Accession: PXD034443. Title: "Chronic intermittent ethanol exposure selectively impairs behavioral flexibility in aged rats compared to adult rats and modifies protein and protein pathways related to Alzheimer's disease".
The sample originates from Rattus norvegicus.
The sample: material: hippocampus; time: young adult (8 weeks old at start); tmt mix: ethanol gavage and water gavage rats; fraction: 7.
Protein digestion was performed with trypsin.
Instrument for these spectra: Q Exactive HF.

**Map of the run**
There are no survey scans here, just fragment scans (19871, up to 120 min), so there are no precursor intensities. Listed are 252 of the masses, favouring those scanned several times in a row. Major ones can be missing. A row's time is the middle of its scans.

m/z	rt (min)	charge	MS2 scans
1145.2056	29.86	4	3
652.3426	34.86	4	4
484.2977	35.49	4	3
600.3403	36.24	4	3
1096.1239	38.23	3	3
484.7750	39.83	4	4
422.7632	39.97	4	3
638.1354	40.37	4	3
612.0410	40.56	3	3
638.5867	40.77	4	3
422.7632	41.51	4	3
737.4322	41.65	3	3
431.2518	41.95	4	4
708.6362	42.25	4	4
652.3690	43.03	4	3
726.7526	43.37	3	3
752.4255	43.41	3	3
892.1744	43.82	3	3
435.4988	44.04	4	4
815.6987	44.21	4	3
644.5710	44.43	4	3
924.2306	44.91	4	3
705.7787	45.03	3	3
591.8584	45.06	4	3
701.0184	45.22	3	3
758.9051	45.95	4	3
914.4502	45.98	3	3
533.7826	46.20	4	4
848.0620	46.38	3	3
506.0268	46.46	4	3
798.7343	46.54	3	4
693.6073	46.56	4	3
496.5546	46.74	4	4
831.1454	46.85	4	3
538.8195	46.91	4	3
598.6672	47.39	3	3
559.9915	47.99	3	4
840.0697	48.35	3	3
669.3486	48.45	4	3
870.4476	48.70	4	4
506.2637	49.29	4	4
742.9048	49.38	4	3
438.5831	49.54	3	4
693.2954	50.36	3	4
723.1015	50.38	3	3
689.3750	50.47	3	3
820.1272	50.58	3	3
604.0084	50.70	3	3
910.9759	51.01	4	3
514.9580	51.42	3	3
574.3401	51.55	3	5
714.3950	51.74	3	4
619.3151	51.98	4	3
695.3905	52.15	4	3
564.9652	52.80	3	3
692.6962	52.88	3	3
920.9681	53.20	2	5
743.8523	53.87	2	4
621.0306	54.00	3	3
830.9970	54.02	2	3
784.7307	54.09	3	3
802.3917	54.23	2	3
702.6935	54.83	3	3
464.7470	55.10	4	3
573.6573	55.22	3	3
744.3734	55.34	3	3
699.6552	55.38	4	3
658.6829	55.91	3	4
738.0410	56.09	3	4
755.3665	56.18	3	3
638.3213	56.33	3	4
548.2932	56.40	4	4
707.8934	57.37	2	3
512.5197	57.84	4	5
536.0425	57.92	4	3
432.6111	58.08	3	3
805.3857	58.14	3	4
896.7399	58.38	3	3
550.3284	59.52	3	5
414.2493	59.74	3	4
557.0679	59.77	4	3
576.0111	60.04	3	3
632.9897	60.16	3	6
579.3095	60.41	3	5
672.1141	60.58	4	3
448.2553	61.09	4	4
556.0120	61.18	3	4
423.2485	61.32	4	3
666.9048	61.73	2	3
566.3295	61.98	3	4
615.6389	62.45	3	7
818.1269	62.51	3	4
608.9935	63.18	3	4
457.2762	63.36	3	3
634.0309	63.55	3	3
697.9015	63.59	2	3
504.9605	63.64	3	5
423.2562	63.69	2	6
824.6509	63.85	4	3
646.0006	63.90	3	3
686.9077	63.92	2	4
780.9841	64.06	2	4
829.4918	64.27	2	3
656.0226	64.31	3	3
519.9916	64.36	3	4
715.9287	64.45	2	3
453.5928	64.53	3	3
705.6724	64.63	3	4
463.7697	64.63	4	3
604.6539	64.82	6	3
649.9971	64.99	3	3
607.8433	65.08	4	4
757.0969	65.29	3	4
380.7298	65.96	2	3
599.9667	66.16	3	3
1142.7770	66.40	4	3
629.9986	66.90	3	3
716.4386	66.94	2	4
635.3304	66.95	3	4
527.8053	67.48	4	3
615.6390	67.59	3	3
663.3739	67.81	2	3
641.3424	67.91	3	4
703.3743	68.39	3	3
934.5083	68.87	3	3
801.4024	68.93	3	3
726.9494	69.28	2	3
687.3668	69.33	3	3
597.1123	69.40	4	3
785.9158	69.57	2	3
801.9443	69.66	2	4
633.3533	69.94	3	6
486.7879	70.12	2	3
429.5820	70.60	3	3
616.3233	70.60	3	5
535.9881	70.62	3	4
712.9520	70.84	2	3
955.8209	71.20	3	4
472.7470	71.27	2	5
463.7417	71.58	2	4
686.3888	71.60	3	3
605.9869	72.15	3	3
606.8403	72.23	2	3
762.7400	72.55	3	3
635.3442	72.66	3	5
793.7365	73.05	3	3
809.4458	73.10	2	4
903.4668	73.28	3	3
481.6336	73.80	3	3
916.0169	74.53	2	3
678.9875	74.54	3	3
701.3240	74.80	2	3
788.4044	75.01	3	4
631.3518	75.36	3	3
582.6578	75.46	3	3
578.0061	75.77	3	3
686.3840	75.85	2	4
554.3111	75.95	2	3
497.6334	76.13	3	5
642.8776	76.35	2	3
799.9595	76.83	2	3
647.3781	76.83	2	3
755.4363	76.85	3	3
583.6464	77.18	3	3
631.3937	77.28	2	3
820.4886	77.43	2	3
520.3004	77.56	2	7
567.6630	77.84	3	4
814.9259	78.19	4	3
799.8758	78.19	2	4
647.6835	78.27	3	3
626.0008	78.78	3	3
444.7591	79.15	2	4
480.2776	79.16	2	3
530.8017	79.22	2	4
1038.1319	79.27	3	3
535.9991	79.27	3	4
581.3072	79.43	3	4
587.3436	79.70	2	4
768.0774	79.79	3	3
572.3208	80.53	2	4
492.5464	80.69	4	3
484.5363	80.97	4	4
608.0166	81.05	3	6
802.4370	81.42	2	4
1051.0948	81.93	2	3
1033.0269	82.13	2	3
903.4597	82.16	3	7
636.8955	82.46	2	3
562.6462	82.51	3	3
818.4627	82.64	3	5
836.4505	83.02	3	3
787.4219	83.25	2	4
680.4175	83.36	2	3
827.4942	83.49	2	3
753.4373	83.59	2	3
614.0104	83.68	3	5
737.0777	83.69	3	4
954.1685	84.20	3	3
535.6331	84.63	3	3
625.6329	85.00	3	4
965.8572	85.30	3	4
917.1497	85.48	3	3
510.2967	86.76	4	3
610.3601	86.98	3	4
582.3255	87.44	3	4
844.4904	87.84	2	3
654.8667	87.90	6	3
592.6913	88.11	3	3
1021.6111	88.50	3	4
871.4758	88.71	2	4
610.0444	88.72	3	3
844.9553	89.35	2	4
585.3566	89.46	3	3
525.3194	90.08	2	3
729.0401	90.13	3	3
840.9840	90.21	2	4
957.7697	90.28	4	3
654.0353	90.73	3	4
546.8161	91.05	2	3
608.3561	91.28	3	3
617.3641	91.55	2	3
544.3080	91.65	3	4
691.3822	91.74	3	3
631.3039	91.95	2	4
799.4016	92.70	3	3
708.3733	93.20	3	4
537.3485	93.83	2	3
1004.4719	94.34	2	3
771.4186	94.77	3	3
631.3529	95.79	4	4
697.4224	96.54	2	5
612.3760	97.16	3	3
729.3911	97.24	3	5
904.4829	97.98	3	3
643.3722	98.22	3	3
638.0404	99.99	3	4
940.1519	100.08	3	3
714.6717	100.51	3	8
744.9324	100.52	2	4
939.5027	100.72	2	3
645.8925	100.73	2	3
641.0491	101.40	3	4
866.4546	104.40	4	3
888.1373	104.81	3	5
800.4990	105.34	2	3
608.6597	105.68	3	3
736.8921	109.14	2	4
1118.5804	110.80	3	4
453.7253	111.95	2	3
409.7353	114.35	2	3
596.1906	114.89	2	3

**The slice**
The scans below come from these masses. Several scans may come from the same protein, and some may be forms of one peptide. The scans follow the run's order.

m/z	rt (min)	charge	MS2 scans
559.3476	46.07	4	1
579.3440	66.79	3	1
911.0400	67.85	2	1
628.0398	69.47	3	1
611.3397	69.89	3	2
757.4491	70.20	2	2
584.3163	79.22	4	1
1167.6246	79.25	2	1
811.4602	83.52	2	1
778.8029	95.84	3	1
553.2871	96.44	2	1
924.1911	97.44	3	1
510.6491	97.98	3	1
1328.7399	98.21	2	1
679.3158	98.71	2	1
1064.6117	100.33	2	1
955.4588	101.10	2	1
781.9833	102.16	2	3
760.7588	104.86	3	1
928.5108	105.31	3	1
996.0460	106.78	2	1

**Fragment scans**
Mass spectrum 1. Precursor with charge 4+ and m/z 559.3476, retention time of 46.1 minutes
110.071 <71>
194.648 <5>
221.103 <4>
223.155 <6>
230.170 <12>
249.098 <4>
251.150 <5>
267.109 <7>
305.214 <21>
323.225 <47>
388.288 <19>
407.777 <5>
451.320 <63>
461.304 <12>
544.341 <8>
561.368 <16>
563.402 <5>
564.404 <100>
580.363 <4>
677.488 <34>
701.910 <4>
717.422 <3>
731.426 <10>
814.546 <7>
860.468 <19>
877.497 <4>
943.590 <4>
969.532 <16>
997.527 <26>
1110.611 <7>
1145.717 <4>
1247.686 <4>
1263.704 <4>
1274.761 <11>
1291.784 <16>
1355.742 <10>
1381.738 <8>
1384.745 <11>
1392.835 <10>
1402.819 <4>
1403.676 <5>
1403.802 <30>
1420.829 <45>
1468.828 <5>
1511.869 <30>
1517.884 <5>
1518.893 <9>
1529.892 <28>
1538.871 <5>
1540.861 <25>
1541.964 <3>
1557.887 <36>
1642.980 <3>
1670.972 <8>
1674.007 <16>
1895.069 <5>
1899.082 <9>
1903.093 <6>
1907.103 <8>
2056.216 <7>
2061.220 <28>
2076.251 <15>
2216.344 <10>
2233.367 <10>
What it could be:
* [+304.2071]-QK[+304.2071]PSLEEHIIK[+304.2071] (confident)
Explained peaks: 451.320 [y1+], 564.404 [y2+], 677.488 [y3+], 814.546 [y4+], 407.777 [y4++], 943.590 [y5+], 1291.784 [b6+], 1420.829 [b7+], 1557.887 [b8+], 1670.972 [b9+], 1145.717 [b5-NH3+], 1274.761 [b6-NH3+], 1402.819 [b7-H2O+], 1403.802 [b7-NH3+], 701.910 [b7-H2O++], 1540.861 [b8-NH3+], 1392.835 [a7+], 1529.892 [a8+], 1642.980 [a9+], 223.155 [int HI-CO], 249.098 [int EH-H2O], 251.150 [int HI], 267.109 [int EH], 110.071 [imm(H)], 305.214 [cleaved tag]

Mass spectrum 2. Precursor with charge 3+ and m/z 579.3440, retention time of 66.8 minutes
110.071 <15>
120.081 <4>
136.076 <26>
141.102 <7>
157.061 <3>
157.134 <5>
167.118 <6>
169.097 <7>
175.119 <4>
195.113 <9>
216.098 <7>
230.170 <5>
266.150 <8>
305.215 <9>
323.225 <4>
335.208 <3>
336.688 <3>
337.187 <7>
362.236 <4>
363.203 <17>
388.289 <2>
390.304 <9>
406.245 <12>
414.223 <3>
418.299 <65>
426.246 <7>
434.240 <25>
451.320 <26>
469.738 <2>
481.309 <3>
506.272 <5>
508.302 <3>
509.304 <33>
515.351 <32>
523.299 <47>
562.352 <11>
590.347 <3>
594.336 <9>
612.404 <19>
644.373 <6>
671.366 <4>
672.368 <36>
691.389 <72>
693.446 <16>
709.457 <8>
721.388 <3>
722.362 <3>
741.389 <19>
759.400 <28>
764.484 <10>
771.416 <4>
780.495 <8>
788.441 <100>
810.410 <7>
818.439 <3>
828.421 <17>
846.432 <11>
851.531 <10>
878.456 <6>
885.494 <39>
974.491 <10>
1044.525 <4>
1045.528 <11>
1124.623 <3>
What it could be:
* [+304.2071]-LPPPAAPPPAPPPGR (confident)
Explained peaks: 175.119 [y1+], 426.246 [y4+], 523.299 [y5+], 594.336 [y6+], 691.389 [y7+], 788.441 [y8+], 885.494 [y9+], 1124.623 [y12+], 418.299 [b1+], 515.351 [b2+], 612.404 [b3+], 709.457 [b4+], 780.495 [b5+], 851.531 [b6+], 506.272 [y5-NH3+], 771.416 [y8-NH3+], 390.304 [a1+], 141.102 [int PA-CO], 167.118 [int PP-CO], 169.097 [int PA], 195.113 [int PP], 266.150 [int PPA], 337.187 [int PPAA], 363.203 [int PPPA], 434.240 [int PPPAA], 305.215 [cleaved tag]

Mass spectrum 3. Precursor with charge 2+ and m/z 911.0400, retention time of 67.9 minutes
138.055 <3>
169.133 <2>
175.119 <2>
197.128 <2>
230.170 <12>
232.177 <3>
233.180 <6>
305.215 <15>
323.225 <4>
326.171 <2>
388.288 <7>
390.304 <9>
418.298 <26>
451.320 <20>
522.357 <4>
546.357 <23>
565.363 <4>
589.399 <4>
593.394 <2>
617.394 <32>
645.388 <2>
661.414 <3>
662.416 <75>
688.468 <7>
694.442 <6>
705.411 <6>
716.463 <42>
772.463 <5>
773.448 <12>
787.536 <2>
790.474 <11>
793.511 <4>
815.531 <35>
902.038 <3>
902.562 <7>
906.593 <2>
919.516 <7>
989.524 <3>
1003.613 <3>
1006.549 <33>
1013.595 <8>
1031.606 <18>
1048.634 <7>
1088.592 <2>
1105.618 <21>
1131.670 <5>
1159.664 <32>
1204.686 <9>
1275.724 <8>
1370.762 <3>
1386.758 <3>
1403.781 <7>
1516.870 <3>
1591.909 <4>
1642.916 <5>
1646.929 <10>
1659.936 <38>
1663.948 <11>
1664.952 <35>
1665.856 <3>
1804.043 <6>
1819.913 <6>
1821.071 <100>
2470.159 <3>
What it could be:
* [+304.2071]-LQAVVSEQPNK[+304.2071] (confident)
Explained peaks: 451.320 [y1+], 565.363 [y2+], 662.416 [y3+], 790.474 [y4+], 919.516 [y5+], 1006.549 [y6+], 1105.618 [y7+], 1204.686 [y8+], 1275.724 [y9+], 1403.781 [y10+], 418.298 [b1+], 546.357 [b2+], 617.394 [b3+], 716.463 [b4+], 815.531 [b5+], 902.562 [b6+], 1031.606 [b7+], 1159.664 [b8+], 1370.762 [b10+], 645.388 [y3-NH3+], 772.463 [y4-H2O+], 773.448 [y4-NH3+], 989.524 [y6-NH3+], 1088.592 [y7-NH3+], 1386.758 [y10-NH3+], 1013.595 [b7-H2O+], 390.304 [a1+], 589.399 [a3+], 688.468 [a4+], 787.536 [a5+], 1003.613 [a7+], 1131.670 [a8+], 902.038 [precursor-H2O++], 1821.071 [precursor+], 305.215 [cleaved tag]

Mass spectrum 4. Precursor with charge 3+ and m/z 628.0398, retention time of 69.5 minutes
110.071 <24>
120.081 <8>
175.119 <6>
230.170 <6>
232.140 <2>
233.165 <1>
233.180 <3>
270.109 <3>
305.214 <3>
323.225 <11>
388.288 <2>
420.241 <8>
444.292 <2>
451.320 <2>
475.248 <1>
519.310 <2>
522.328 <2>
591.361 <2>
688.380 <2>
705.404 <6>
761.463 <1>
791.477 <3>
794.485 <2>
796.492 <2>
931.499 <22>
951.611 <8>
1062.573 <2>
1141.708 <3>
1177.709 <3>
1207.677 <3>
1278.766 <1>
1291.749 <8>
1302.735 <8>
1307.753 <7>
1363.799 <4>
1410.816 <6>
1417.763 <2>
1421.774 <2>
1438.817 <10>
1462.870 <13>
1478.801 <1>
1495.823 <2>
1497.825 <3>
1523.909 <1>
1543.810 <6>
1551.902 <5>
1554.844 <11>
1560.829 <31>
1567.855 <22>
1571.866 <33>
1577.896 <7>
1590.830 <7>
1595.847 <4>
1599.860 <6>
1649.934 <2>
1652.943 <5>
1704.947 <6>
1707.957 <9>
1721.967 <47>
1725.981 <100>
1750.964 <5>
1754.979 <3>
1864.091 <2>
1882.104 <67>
What it could be:
* [+304.2071]-DVK[+304.2071]PENFLVGR (confident)
Explained peaks: 175.119 [y1+], 232.140 [y2+], 444.292 [y4+], 591.361 [y5+], 705.404 [y6+], 931.499 [y8+], 1363.799 [y9+], 1462.870 [y10+], 420.241 [b1+], 519.310 [b2+], 951.611 [b3+], 1177.709 [b5+], 1291.749 [b6+], 1438.817 [b7+], 1551.902 [b8+], 688.380 [y6-NH3+], 1410.816 [a7+], 1523.909 [a8+], 1882.104 [precursor+], 120.081 [imm(F)], 305.214 [cleaved tag]

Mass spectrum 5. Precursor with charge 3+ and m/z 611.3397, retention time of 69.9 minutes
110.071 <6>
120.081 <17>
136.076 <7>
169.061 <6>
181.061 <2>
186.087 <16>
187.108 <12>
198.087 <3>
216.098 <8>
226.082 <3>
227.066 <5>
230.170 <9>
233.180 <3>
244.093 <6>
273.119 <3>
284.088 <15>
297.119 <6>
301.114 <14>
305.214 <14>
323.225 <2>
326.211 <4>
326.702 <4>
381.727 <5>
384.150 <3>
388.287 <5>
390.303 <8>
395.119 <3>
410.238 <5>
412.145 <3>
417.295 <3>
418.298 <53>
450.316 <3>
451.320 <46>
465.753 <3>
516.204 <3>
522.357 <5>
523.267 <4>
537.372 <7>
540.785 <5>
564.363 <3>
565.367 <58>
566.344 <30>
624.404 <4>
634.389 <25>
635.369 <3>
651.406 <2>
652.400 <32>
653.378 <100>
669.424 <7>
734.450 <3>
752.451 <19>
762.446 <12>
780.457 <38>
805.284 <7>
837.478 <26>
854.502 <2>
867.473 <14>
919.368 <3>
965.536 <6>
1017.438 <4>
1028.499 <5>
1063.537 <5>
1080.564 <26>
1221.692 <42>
What it could be:
* [+304.2071]-LFSQGQDVSDK[+304.2071] (confident)
Explained peaks: 451.320 [y1+], 566.344 [y2+], 653.378 [y3+], 752.451 [y4+], 867.473 [y5+], 418.298 [b1+], 565.367 [b2+], 652.400 [b3+], 780.457 [b4+], 837.478 [b5+], 965.536 [b6+], 1080.564 [b7+], 635.369 [y3-H2O+], 634.389 [b3-H2O+], 762.446 [b4-H2O+], 1063.537 [b7-NH3+], 390.303 [a1+], 537.372 [a2+], 624.404 [a3+], 186.087 [int QG], 187.108 [int VS], 198.087 [int SQ-H2O], 216.098 [int SQ], 244.093 [int QD], 273.119 [int SQG], 301.114 [int GQD], 120.081 [imm(F)], 305.214 [cleaved tag]

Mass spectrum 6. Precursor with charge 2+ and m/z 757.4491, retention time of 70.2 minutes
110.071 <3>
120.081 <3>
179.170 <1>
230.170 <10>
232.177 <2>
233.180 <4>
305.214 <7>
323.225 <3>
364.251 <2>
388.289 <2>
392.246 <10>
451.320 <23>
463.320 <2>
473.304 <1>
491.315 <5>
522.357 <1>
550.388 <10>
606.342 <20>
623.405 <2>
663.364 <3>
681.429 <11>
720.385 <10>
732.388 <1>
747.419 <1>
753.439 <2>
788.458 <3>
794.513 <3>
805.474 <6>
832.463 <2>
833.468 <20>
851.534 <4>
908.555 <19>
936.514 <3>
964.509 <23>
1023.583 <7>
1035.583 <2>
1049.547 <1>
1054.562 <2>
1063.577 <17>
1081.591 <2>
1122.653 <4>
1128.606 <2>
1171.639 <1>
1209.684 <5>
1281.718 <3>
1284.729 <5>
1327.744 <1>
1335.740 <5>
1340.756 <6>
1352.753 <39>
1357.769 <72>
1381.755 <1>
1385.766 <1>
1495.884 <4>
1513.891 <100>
What it could be:
* [+304.2071]-SVDGGLMVK[+304.2071] (confident)
Explained peaks: 451.320 [y1+], 550.388 [y2+], 681.429 [y3+], 794.513 [y4+], 851.534 [y5+], 908.555 [y6+], 1023.583 [y7+], 1122.653 [y8+], 392.246 [b1+], 491.315 [b2+], 606.342 [b3+], 663.364 [b4+], 720.385 [b5+], 833.468 [b6+], 964.509 [b7+], 1063.577 [b8+], 473.304 [b2-H2O+], 364.251 [a1+], 463.320 [a2+], 805.474 [a6+], 936.514 [a7+], 1035.583 [a8+], 1513.891 [precursor+], 305.214 [cleaved tag]

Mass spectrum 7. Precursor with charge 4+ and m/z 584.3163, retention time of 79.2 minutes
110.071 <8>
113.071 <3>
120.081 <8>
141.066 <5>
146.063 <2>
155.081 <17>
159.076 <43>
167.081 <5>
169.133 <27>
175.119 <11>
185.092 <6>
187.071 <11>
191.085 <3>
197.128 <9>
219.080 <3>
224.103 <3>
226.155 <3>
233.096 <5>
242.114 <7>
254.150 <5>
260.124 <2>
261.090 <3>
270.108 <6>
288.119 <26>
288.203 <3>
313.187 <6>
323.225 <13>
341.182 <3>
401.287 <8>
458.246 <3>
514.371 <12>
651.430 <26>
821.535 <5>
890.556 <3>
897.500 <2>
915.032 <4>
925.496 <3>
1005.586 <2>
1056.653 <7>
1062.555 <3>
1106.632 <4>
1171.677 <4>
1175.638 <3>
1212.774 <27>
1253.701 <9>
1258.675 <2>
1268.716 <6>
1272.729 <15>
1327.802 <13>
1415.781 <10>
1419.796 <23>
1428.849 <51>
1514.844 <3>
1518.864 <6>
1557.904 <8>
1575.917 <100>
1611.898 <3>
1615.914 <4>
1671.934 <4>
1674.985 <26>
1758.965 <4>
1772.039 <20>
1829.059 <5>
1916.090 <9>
What it could be:
* [+304.2071]-TGEMSGPVFTDSGIHIILR (fairly confident)
Explained peaks: 175.119 [y1+], 288.203 [y2+], 401.287 [y3+], 514.371 [y4+], 651.430 [y5+], 821.535 [y7+], 1611.898 [y15+], 890.556 [y8-H2O+], 1005.586 [y9-H2O+], 1106.632 [y10-H2O+], 1253.701 [y11-H2O+], 110.071 [imm(H)], 120.081 [imm(F)]

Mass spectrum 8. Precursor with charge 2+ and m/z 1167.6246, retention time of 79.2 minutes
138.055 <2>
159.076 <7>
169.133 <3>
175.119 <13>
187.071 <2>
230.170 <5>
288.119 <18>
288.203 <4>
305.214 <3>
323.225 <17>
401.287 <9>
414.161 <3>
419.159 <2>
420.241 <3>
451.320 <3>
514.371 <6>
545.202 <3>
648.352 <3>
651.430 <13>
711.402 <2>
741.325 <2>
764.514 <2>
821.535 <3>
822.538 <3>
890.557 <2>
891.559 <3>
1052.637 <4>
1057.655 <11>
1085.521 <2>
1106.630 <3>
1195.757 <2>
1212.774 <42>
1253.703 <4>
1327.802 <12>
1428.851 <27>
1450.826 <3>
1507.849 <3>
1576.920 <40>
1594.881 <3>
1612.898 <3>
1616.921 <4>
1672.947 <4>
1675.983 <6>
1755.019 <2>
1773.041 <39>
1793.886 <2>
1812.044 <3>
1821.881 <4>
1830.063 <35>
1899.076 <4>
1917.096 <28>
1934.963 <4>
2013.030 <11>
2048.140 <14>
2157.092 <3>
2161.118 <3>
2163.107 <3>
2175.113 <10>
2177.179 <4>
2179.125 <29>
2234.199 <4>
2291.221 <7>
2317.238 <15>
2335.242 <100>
The same neutral mass as scan 7, in a different charge state and at about the same time. Shared peaks include that scan's y1+, y2+, y3+, y4+, y5+ and y7+.
What it could be:
* [+304.2071]-TGEMSGPVFTDSGIHIILR (fairly confident)
Explained peaks: 175.119 [y1+], 288.203 [y2+], 401.287 [y3+], 514.371 [y4+], 651.430 [y5+], 764.514 [y6+], 821.535 [y7+], 890.557 [y8-H2O+], 1106.630 [y10-H2O+], 1253.703 [y11-H2O+], 305.214 [cleaved tag]

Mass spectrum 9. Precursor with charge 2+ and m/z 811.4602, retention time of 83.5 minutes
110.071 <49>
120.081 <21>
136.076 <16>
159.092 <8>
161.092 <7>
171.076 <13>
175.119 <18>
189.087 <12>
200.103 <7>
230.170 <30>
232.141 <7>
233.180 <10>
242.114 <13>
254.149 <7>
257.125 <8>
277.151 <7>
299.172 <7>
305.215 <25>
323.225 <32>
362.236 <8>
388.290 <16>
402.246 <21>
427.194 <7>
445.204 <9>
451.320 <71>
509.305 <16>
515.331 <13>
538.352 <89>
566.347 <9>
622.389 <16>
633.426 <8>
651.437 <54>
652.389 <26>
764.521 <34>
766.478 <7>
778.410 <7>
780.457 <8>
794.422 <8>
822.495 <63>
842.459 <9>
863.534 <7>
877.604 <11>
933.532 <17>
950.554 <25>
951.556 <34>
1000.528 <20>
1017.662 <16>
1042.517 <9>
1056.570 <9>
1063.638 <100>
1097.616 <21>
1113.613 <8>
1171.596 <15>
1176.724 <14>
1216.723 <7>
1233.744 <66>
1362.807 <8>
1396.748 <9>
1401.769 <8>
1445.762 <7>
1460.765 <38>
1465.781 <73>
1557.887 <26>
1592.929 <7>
What it could be:
* [+304.2071]-GFIGTFEDK[+304.2071] (confident)
Explained peaks: 451.320 [y1+], 566.347 [y2+], 842.459 [y4+], 1000.528 [y6+], 1113.613 [y7+], 362.236 [b1+], 509.305 [b2+], 622.389 [b3+], 780.457 [b5+], 1056.570 [b7+], 1171.596 [b8+], 120.081 [imm(F)], 305.215 [cleaved tag]

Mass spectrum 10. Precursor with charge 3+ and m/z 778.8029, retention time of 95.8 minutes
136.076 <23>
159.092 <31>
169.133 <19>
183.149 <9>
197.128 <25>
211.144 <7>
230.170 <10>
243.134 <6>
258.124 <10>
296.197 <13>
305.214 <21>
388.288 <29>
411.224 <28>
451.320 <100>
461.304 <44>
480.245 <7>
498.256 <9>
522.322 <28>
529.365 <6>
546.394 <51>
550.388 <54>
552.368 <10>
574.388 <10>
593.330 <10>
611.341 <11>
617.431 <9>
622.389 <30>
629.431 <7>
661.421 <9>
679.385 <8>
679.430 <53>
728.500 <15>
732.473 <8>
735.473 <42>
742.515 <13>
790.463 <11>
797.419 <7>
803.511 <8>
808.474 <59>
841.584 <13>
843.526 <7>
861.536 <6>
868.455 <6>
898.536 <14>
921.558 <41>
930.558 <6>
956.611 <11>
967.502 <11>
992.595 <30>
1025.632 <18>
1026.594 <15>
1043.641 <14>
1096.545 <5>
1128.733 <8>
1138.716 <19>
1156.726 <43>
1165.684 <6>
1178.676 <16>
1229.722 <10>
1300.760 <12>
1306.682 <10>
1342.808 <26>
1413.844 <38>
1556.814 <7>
What it could be:
* IK[+304.2071]PVVDSLWALEEVK[+304.2071] (confident)
Explained peaks: 451.320 [y1+], 550.388 [y2+], 679.430 [y3+], 808.474 [y4+], 921.558 [y5+], 992.595 [y6+], 1178.676 [y7+], 546.394 [b2+], 742.515 [b4+], 841.584 [b5+], 956.611 [b6+], 1043.641 [b7+], 522.322 [b7++], 1156.726 [b8+], 1342.808 [b9+], 1413.844 [b10+], 661.421 [y3-H2O+], 790.463 [y4-H2O+], 529.365 [b2-NH3+], 1025.632 [b7-H2O+], 1138.716 [b8-H2O+], 1128.733 [a8+], 169.133 [int PV-CO], 197.128 [int PV], 243.134 [int LE], 258.124 [int WA], 296.197 [int PVV], 411.224 [int PVVD], 498.256 [int PVVDS], 611.341 [int PVVDSL], 629.431 [int K[+304.2071]PV], 728.500 [int K[+304.2071]PVV], 159.092 [imm(W)], 305.214 [cleaved tag]

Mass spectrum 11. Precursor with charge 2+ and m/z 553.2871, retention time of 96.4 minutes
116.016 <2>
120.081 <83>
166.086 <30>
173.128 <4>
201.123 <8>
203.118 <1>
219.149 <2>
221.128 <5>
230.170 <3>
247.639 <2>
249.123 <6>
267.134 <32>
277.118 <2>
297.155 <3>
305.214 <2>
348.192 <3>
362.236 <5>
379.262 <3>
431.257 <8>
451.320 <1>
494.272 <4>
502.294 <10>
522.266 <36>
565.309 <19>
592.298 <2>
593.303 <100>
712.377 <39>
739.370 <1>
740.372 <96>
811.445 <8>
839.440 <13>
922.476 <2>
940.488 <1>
What it could be:
* [+304.2071]-GC[+57.0215]AFVTF (confident)
Explained peaks: 166.086 [y1+], 267.134 [y2+], 362.236 [b1+], 522.266 [b2+], 593.303 [b3+], 740.372 [b4+], 839.440 [b5+], 940.488 [b6+], 249.123 [y2-H2O+], 348.192 [y3-H2O+], 922.476 [b6-H2O+], 494.272 [a2+], 565.309 [a3+], 712.377 [a4+], 811.445 [a5+], 173.128 [int VT-CO], 201.123 [int VT], 120.081 [imm(F)], 305.214 [cleaved tag]

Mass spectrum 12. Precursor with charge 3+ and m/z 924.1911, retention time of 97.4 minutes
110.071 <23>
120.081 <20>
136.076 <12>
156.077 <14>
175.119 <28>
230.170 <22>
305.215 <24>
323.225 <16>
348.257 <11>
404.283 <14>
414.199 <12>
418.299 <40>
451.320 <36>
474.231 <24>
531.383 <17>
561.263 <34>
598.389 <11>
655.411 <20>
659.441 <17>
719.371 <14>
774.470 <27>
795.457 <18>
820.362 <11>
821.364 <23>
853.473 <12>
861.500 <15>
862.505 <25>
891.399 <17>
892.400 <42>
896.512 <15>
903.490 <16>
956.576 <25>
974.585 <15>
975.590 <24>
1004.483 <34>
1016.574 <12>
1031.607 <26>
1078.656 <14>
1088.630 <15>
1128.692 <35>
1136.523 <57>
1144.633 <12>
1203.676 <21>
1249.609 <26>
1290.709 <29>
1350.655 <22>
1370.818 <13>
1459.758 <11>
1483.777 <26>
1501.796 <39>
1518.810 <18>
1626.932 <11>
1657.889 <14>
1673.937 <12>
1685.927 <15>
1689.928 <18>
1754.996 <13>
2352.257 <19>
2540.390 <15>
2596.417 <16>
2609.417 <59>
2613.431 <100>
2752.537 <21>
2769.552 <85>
What it could be:
* [+304.2071]-K[+304.2071]LYDIEQQQITNALESIR (fairly confident)
Explained peaks: 175.119 [y1+], 903.490 [y8+], 1016.574 [y9+], 1144.633 [y10+], 1128.692 [b4+], 1370.818 [b6+], 1626.932 [b8+], 1754.996 [b9+], 136.076 [imm(Y)], 305.215 [cleaved tag]

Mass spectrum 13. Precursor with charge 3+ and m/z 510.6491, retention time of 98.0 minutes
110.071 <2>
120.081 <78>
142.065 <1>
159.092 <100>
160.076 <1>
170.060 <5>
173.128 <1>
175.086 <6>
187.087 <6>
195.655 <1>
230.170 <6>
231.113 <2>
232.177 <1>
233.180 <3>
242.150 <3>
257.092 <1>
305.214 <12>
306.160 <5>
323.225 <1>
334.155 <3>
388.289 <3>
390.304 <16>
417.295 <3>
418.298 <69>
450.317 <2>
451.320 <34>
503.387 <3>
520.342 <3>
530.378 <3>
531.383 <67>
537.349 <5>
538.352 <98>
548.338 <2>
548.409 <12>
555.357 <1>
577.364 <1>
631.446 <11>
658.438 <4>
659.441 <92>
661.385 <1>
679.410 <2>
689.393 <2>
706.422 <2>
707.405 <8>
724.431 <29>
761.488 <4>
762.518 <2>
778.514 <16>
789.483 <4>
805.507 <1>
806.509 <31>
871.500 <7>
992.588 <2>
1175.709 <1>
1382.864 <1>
What it could be:
* [+304.2071]-ILQFWSK[+304.2071] (confident)
Explained peaks: 451.320 [y1+], 538.352 [y2+], 724.431 [y3+], 871.500 [y4+], 418.298 [b1+], 531.383 [b2+], 659.441 [b3+], 806.509 [b4+], 992.588 [b5+], 520.342 [y2-H2O+], 706.422 [y3-H2O+], 707.405 [y3-NH3+], 789.483 [b4-NH3+], 390.304 [a1+], 503.387 [a2+], 631.446 [a3+], 778.514 [a4+], 242.150 [int LQ], 306.160 [int FW-CO], 334.155 [int FW], 120.081 [imm(F)], 159.092 [imm(W)], 305.214 [cleaved tag]

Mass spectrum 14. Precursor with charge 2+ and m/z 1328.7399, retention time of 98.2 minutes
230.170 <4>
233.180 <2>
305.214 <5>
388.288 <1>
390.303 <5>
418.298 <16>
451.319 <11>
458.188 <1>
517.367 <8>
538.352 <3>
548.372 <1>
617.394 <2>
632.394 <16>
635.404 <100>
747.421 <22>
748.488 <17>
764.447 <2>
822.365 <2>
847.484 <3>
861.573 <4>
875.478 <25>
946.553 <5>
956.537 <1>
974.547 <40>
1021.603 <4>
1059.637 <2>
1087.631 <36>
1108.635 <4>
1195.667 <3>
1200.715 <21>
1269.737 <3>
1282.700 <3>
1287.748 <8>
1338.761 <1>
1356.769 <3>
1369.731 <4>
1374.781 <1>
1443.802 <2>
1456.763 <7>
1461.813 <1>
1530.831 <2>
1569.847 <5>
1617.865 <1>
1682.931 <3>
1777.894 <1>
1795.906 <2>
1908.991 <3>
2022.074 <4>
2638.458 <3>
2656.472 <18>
What it could be:
* [+304.2071]-IVDDQVILSSSSSC[+57.0215]LLPSK[+304.2071] (confident)
Explained peaks: 451.319 [y1+], 538.352 [y2+], 635.404 [y3+], 748.488 [y4+], 861.573 [y5+], 1021.603 [y6+], 1108.635 [y7+], 1195.667 [y8+], 1282.700 [y9+], 1369.731 [y10+], 1456.763 [y11+], 1569.847 [y12+], 1682.931 [y13+], 418.298 [b1+], 517.367 [b2+], 632.394 [b3+], 747.421 [b4+], 875.478 [b5+], 974.547 [b6+], 1087.631 [b7+], 1200.715 [b8+], 1287.748 [b9+], 1374.781 [b10+], 1461.813 [b11+], 1795.906 [b14+], 1908.991 [b15+], 2022.074 [b16+], 617.394 [y3-H2O+], 956.537 [b6-H2O+], 1269.737 [b9-H2O+], 1356.769 [b10-H2O+], 1443.802 [b11-H2O+], 1530.831 [b12-H2O+], 1617.865 [b13-H2O+], 1777.894 [b14-H2O+], 390.303 [a1+], 847.484 [a5+], 946.553 [a6+], 1059.637 [a7+], 2656.472 [precursor+], 458.188 [int VDDQ], 305.214 [cleaved tag]

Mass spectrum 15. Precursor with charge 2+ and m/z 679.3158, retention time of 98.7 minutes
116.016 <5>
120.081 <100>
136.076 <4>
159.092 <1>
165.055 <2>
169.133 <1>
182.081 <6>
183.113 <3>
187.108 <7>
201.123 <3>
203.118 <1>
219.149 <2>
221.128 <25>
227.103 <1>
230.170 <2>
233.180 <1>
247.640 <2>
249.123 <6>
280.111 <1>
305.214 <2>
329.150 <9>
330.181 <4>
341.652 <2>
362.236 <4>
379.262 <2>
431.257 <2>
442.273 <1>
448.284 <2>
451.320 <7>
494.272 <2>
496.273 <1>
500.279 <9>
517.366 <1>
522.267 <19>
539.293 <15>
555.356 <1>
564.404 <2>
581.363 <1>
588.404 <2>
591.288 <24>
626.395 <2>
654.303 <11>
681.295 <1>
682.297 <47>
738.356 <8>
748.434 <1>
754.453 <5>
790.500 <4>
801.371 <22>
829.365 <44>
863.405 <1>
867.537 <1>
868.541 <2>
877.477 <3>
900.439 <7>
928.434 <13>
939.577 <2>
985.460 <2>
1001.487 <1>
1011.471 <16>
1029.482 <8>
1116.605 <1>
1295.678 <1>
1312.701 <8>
What it could be:
* [+304.2071]-GC[+57.0215]C[+57.0215]FVTFY (confident)
Explained peaks: 182.081 [y1+], 329.150 [y2+], 362.236 [b1+], 522.267 [b2+], 682.297 [b3+], 829.365 [b4+], 928.434 [b5+], 1029.482 [b6+], 1011.471 [b6-H2O+], 494.272 [a2+], 654.303 [a3+], 801.371 [a4+], 900.439 [a5+], 1001.487 [a6+], 183.113 [int VT-H2O], 201.123 [int VT], 221.128 [int TF-CO], 249.123 [int TF], 120.081 [imm(F)], 136.076 [imm(Y)], 305.214 [cleaved tag]

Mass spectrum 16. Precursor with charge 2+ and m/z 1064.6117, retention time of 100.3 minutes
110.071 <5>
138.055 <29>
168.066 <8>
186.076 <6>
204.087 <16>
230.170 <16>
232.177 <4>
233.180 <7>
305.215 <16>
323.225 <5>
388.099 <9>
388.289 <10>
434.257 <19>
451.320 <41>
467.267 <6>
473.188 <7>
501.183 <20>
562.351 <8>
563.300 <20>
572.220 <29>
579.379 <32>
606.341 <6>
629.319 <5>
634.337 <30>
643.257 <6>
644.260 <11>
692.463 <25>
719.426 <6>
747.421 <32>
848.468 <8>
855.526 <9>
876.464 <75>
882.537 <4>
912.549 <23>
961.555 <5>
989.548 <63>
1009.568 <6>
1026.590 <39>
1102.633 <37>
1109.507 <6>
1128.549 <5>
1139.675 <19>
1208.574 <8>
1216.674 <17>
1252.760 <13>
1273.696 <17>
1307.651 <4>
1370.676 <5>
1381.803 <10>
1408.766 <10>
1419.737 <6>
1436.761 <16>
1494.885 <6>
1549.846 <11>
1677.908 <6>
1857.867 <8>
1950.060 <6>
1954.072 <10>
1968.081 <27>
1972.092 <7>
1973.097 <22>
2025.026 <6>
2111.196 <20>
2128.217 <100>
What it could be:
* [+304.2071]-EEALELINGYIQK[+304.2071] (confident)
Explained peaks: 451.320 [y1+], 579.379 [y2+], 692.463 [y3+], 855.526 [y4+], 912.549 [y5+], 1026.590 [y6+], 1139.675 [y7+], 1252.760 [y8+], 1381.803 [y9+], 1494.885 [y10+], 434.257 [b1+], 563.300 [b2+], 634.337 [b3+], 747.421 [b4+], 876.464 [b5+], 989.548 [b6+], 1102.633 [b7+], 1216.674 [b8+], 1273.696 [b9+], 1436.761 [b10+], 1549.846 [b11+], 1677.908 [b12+], 562.351 [y2-NH3+], 1009.568 [y6-NH3+], 1419.737 [b10-NH3+], 606.341 [a3+], 719.426 [a4+], 848.468 [a5+], 961.555 [a6+], 1408.766 [a10+], 2128.217 [precursor+], 305.215 [cleaved tag]

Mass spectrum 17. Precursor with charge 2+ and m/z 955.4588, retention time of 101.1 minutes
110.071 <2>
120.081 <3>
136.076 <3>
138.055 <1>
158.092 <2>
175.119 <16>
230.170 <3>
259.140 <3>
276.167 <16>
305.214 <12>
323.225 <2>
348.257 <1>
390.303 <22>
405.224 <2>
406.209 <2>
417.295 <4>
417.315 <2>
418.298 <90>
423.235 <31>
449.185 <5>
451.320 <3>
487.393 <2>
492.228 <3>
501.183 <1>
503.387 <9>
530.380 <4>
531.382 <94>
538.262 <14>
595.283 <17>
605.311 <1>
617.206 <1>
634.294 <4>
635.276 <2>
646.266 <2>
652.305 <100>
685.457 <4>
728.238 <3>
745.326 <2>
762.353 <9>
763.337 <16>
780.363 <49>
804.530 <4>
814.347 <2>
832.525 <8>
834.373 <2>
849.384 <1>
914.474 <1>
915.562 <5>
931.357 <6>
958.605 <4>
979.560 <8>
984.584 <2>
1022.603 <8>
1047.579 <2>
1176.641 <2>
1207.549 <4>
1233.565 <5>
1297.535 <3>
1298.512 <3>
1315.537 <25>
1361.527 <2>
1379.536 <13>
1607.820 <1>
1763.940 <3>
What it could be:
* [+304.2071]-IIPGFM[+15.9949]C[+47.9847]QGGDFTR (fairly confident)
Explained peaks: 175.119 [y1+], 276.167 [y2+], 423.235 [y3+], 538.262 [y4+], 595.283 [y5+], 652.305 [y6+], 780.363 [y7+], 931.357 [y8+], 1379.536 [y12+], 418.298 [b1+], 531.382 [b2+], 685.457 [b4+], 832.525 [b5+], 979.560 [b6+], 158.092 [y1-NH3+], 259.140 [y2-NH3+], 405.224 [y3-H2O+], 406.209 [y3-NH3+], 634.294 [y6-H2O+], 635.276 [y6-NH3+], 762.353 [y7-H2O+], 763.337 [y7-NH3+], 1315.537 [y12-CH4SO+], 1361.527 [y12-H2O+], 915.562 [b6-CH4SO+], 390.303 [a1+], 503.387 [a2+], 804.530 [a5+], 449.185 [int PGFM[+15.9949]], 728.238 [int PGFM[+15.9949]C[+47.9847]Q], 120.081 [imm(F)], 305.214 [cleaved tag]

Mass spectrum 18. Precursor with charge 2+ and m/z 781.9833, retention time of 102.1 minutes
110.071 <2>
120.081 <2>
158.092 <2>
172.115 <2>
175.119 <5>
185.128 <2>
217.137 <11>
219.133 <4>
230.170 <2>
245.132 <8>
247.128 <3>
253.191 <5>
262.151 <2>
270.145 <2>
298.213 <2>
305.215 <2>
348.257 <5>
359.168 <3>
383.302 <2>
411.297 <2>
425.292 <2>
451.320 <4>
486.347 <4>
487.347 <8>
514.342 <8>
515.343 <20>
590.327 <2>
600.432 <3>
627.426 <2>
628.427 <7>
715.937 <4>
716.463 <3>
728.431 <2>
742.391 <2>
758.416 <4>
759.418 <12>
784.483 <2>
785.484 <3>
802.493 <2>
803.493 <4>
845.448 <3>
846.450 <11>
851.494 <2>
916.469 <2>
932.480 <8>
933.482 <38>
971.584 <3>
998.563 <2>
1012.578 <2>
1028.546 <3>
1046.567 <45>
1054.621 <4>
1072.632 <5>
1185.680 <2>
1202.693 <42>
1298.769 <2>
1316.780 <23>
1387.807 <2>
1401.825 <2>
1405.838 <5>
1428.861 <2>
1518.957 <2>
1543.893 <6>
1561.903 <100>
What it could be:
* [+304.2071]-YFLWVVK[+304.2071] (fairly confident)
Explained peaks: 451.320 [y1+], 728.431 [b3+], 120.081 [imm(F)], 305.215 [cleaved tag]

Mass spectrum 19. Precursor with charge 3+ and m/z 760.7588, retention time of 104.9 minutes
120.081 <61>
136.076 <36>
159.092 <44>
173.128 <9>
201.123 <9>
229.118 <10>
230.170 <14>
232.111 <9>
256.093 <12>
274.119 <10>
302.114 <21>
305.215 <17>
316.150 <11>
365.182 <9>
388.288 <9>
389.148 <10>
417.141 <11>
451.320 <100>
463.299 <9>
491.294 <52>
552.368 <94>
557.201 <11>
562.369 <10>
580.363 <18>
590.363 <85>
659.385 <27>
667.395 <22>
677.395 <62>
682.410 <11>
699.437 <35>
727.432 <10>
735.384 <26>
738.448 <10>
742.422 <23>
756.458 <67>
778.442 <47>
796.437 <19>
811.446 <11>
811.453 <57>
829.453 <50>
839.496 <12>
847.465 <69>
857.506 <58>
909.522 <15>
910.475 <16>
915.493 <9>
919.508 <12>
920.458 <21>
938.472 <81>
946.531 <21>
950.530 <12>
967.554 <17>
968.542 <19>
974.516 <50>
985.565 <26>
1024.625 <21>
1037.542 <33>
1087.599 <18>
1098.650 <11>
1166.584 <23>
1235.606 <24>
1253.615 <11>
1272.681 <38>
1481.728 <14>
What it could be:
* [+304.2071]-TYIEYLNAVIESEK[+304.2071] (confident)
Explained peaks: 451.320 [y1+], 580.363 [y2+], 667.395 [y3+], 796.437 [y4+], 909.522 [y5+], 682.410 [b3+], 811.453 [b4+], 974.516 [b5+], 1087.599 [b6+], 1272.681 [b8+], 847.465 [y12-H2O++], 136.076 [imm(Y)], 305.215 [cleaved tag]

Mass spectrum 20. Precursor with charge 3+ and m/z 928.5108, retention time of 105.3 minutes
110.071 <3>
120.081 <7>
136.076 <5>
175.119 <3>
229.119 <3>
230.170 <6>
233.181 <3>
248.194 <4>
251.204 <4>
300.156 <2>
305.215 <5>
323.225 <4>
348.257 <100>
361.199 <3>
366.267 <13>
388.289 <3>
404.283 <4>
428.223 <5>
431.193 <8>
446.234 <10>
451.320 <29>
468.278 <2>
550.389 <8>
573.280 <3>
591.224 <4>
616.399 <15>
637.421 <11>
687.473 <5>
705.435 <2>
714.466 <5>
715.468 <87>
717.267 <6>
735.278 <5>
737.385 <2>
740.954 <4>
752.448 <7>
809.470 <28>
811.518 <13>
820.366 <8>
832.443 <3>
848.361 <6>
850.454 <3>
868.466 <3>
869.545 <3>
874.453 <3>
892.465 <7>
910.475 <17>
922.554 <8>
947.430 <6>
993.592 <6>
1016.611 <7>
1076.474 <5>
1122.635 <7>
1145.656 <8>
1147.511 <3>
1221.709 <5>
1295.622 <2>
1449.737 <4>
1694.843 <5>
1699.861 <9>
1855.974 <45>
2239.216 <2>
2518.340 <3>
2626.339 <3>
What it could be:
* [+304.2071]-TPLVPGFEC[+57.0215]SGIVEALGDSVK[+304.2071] (confident)
Explained peaks: 451.320 [y1+], 550.389 [y2+], 637.421 [y3+], 752.448 [y4+], 809.470 [y5+], 922.554 [y6+], 993.592 [y7+], 1122.635 [y8+], 1221.709 [y9+], 616.399 [b3+], 715.468 [b4+], 869.545 [b6+], 1016.611 [b7+], 1145.656 [b8+], 1449.737 [b11+], 687.473 [a4+], 300.156 [int VEA], 431.193 [int PGFE], 591.224 [int PGFEC[+57.0215]], 120.081 [imm(F)], 305.215 [cleaved tag]

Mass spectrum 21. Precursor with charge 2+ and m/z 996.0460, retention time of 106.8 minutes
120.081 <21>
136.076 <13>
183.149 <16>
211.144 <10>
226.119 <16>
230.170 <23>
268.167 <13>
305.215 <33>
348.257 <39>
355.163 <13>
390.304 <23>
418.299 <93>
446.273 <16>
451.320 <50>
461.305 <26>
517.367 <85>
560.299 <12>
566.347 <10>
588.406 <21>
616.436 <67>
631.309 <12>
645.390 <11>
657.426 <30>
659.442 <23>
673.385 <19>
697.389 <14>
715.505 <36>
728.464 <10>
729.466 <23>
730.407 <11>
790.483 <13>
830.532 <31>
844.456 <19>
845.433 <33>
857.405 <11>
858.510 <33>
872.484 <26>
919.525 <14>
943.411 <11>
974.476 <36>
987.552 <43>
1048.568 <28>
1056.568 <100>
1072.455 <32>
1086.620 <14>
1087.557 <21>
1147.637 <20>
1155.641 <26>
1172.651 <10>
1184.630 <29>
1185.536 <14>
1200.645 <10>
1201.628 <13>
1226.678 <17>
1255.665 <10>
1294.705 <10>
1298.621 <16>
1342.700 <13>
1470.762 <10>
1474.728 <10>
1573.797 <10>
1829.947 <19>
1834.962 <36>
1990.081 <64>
What it could be:
* [+304.2071]-LVAAMEEVFMDK[+304.2071] (confident)
Explained peaks: 451.320 [y1+], 566.347 [y2+], 697.389 [y3+], 844.456 [y4+], 1474.728 [y10+], 1573.797 [y11+], 418.299 [b1+], 517.367 [b2+], 588.406 [b3+], 659.442 [b4+], 790.483 [b5+], 919.525 [b6+], 1048.568 [b7+], 1147.637 [b8+], 1294.705 [b9+], 390.304 [a1+], 120.081 [imm(F)], 305.215 [cleaved tag]

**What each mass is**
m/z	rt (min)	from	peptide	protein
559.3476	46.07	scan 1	[+304.2071]-QK[+304.2071]PSLEEHIIK[+304.2071]	Ktn1
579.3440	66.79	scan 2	[+304.2071]-LPPPAAPPPAPPPGR	Fxr2
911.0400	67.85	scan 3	[+304.2071]-LQAVVSEQPNK[+304.2071]	Ktn1
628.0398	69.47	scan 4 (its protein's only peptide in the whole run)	[+304.2071]-DVK[+304.2071]PENFLVGR	Csnk1g2 (rests on one peptide)
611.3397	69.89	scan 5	[+304.2071]-LFSQGQDVSDK[+304.2071]	Afdn
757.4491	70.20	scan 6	[+304.2071]-SVDGGLMVK[+304.2071]	Afdn
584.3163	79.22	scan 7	[+304.2071]-TGEMSGPVFTDSGIHIILR	Pin1
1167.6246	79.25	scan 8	[+304.2071]-TGEMSGPVFTDSGIHIILR	Pin1
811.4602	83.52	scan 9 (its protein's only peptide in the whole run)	[+304.2071]-GFIGTFEDK[+304.2071]	Pdgfrb (rests on one peptide)
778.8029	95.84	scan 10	IK[+304.2071]PVVDSLWALEEVK[+304.2071]	Vat1l
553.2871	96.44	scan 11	[+304.2071]-GC[+57.0215]AFVTF	Celf2 (or a close relative)
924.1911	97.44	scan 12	[+304.2071]-K[+304.2071]LYDIEQQQITNALESIR	Cryl1
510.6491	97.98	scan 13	[+304.2071]-ILQFWSK[+304.2071]	Iars1
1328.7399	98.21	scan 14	[+304.2071]-IVDDQVILSSSSSC[+57.0215]LLPSK[+304.2071]	Cryl1
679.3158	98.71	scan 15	[+304.2071]-GC[+57.0215]C[+57.0215]FVTFY	Celf2 (or a close relative)
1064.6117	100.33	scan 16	[+304.2071]-EEALELINGYIQK[+304.2071]	Pin1
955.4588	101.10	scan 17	[+304.2071]-IIPGFM[+15.9949]C[+47.9847]QGGDFTR	Ppia
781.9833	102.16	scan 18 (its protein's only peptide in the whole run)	[+304.2071]-YFLWVVK[+304.2071]	Grb2 (rests on one peptide)
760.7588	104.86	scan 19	[+304.2071]-TYIEYLNAVIESEK[+304.2071]	Agrn
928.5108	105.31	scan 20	[+304.2071]-TPLVPGFEC[+57.0215]SGIVEALGDSVK[+304.2071]	Vat1l
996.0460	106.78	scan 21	[+304.2071]-LVAAMEEVFMDK[+304.2071]	Vcpip1

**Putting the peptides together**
- Scans 1 and 3: 2 peptides of Kinectin 1 (Ktn1, A0A8I6A4W2). These scans cover residues 121-131 and 719-729 of its 1325 residues.
- Scans 5 and 6: 2 peptides of Afadin (Afdn, O35889). These scans cover residues 512-520 and 1802-1812 of its 1829 residues.
- Scans 7, 8 and 16: 2 peptides of Peptidyl-prolyl cis-trans isomerase (Pin1, B0BNL2). These scans cover residues 85-97 and 145-163 of its 165 residues.
- Scans 10 and 20: 2 peptides of Vesicle amine transport 1-like (Vat1l, M0R3N4). These scans cover residues 96-116 and 345-359 of its 417 residues.
- Scans 11 and 15: 2 peptides of CUGBP Elav-like family member 2 (Celf2, Q792H5). These scans cover residues 84-91 and 173-179 of its 508 residues. Each could also come from a close relative.
- Scans 12 and 14: 2 peptides of Lambda-crystallin homolog (Cryl1, Q811X6). These scans cover residues 33-50 and 112-130 of its 319 residues.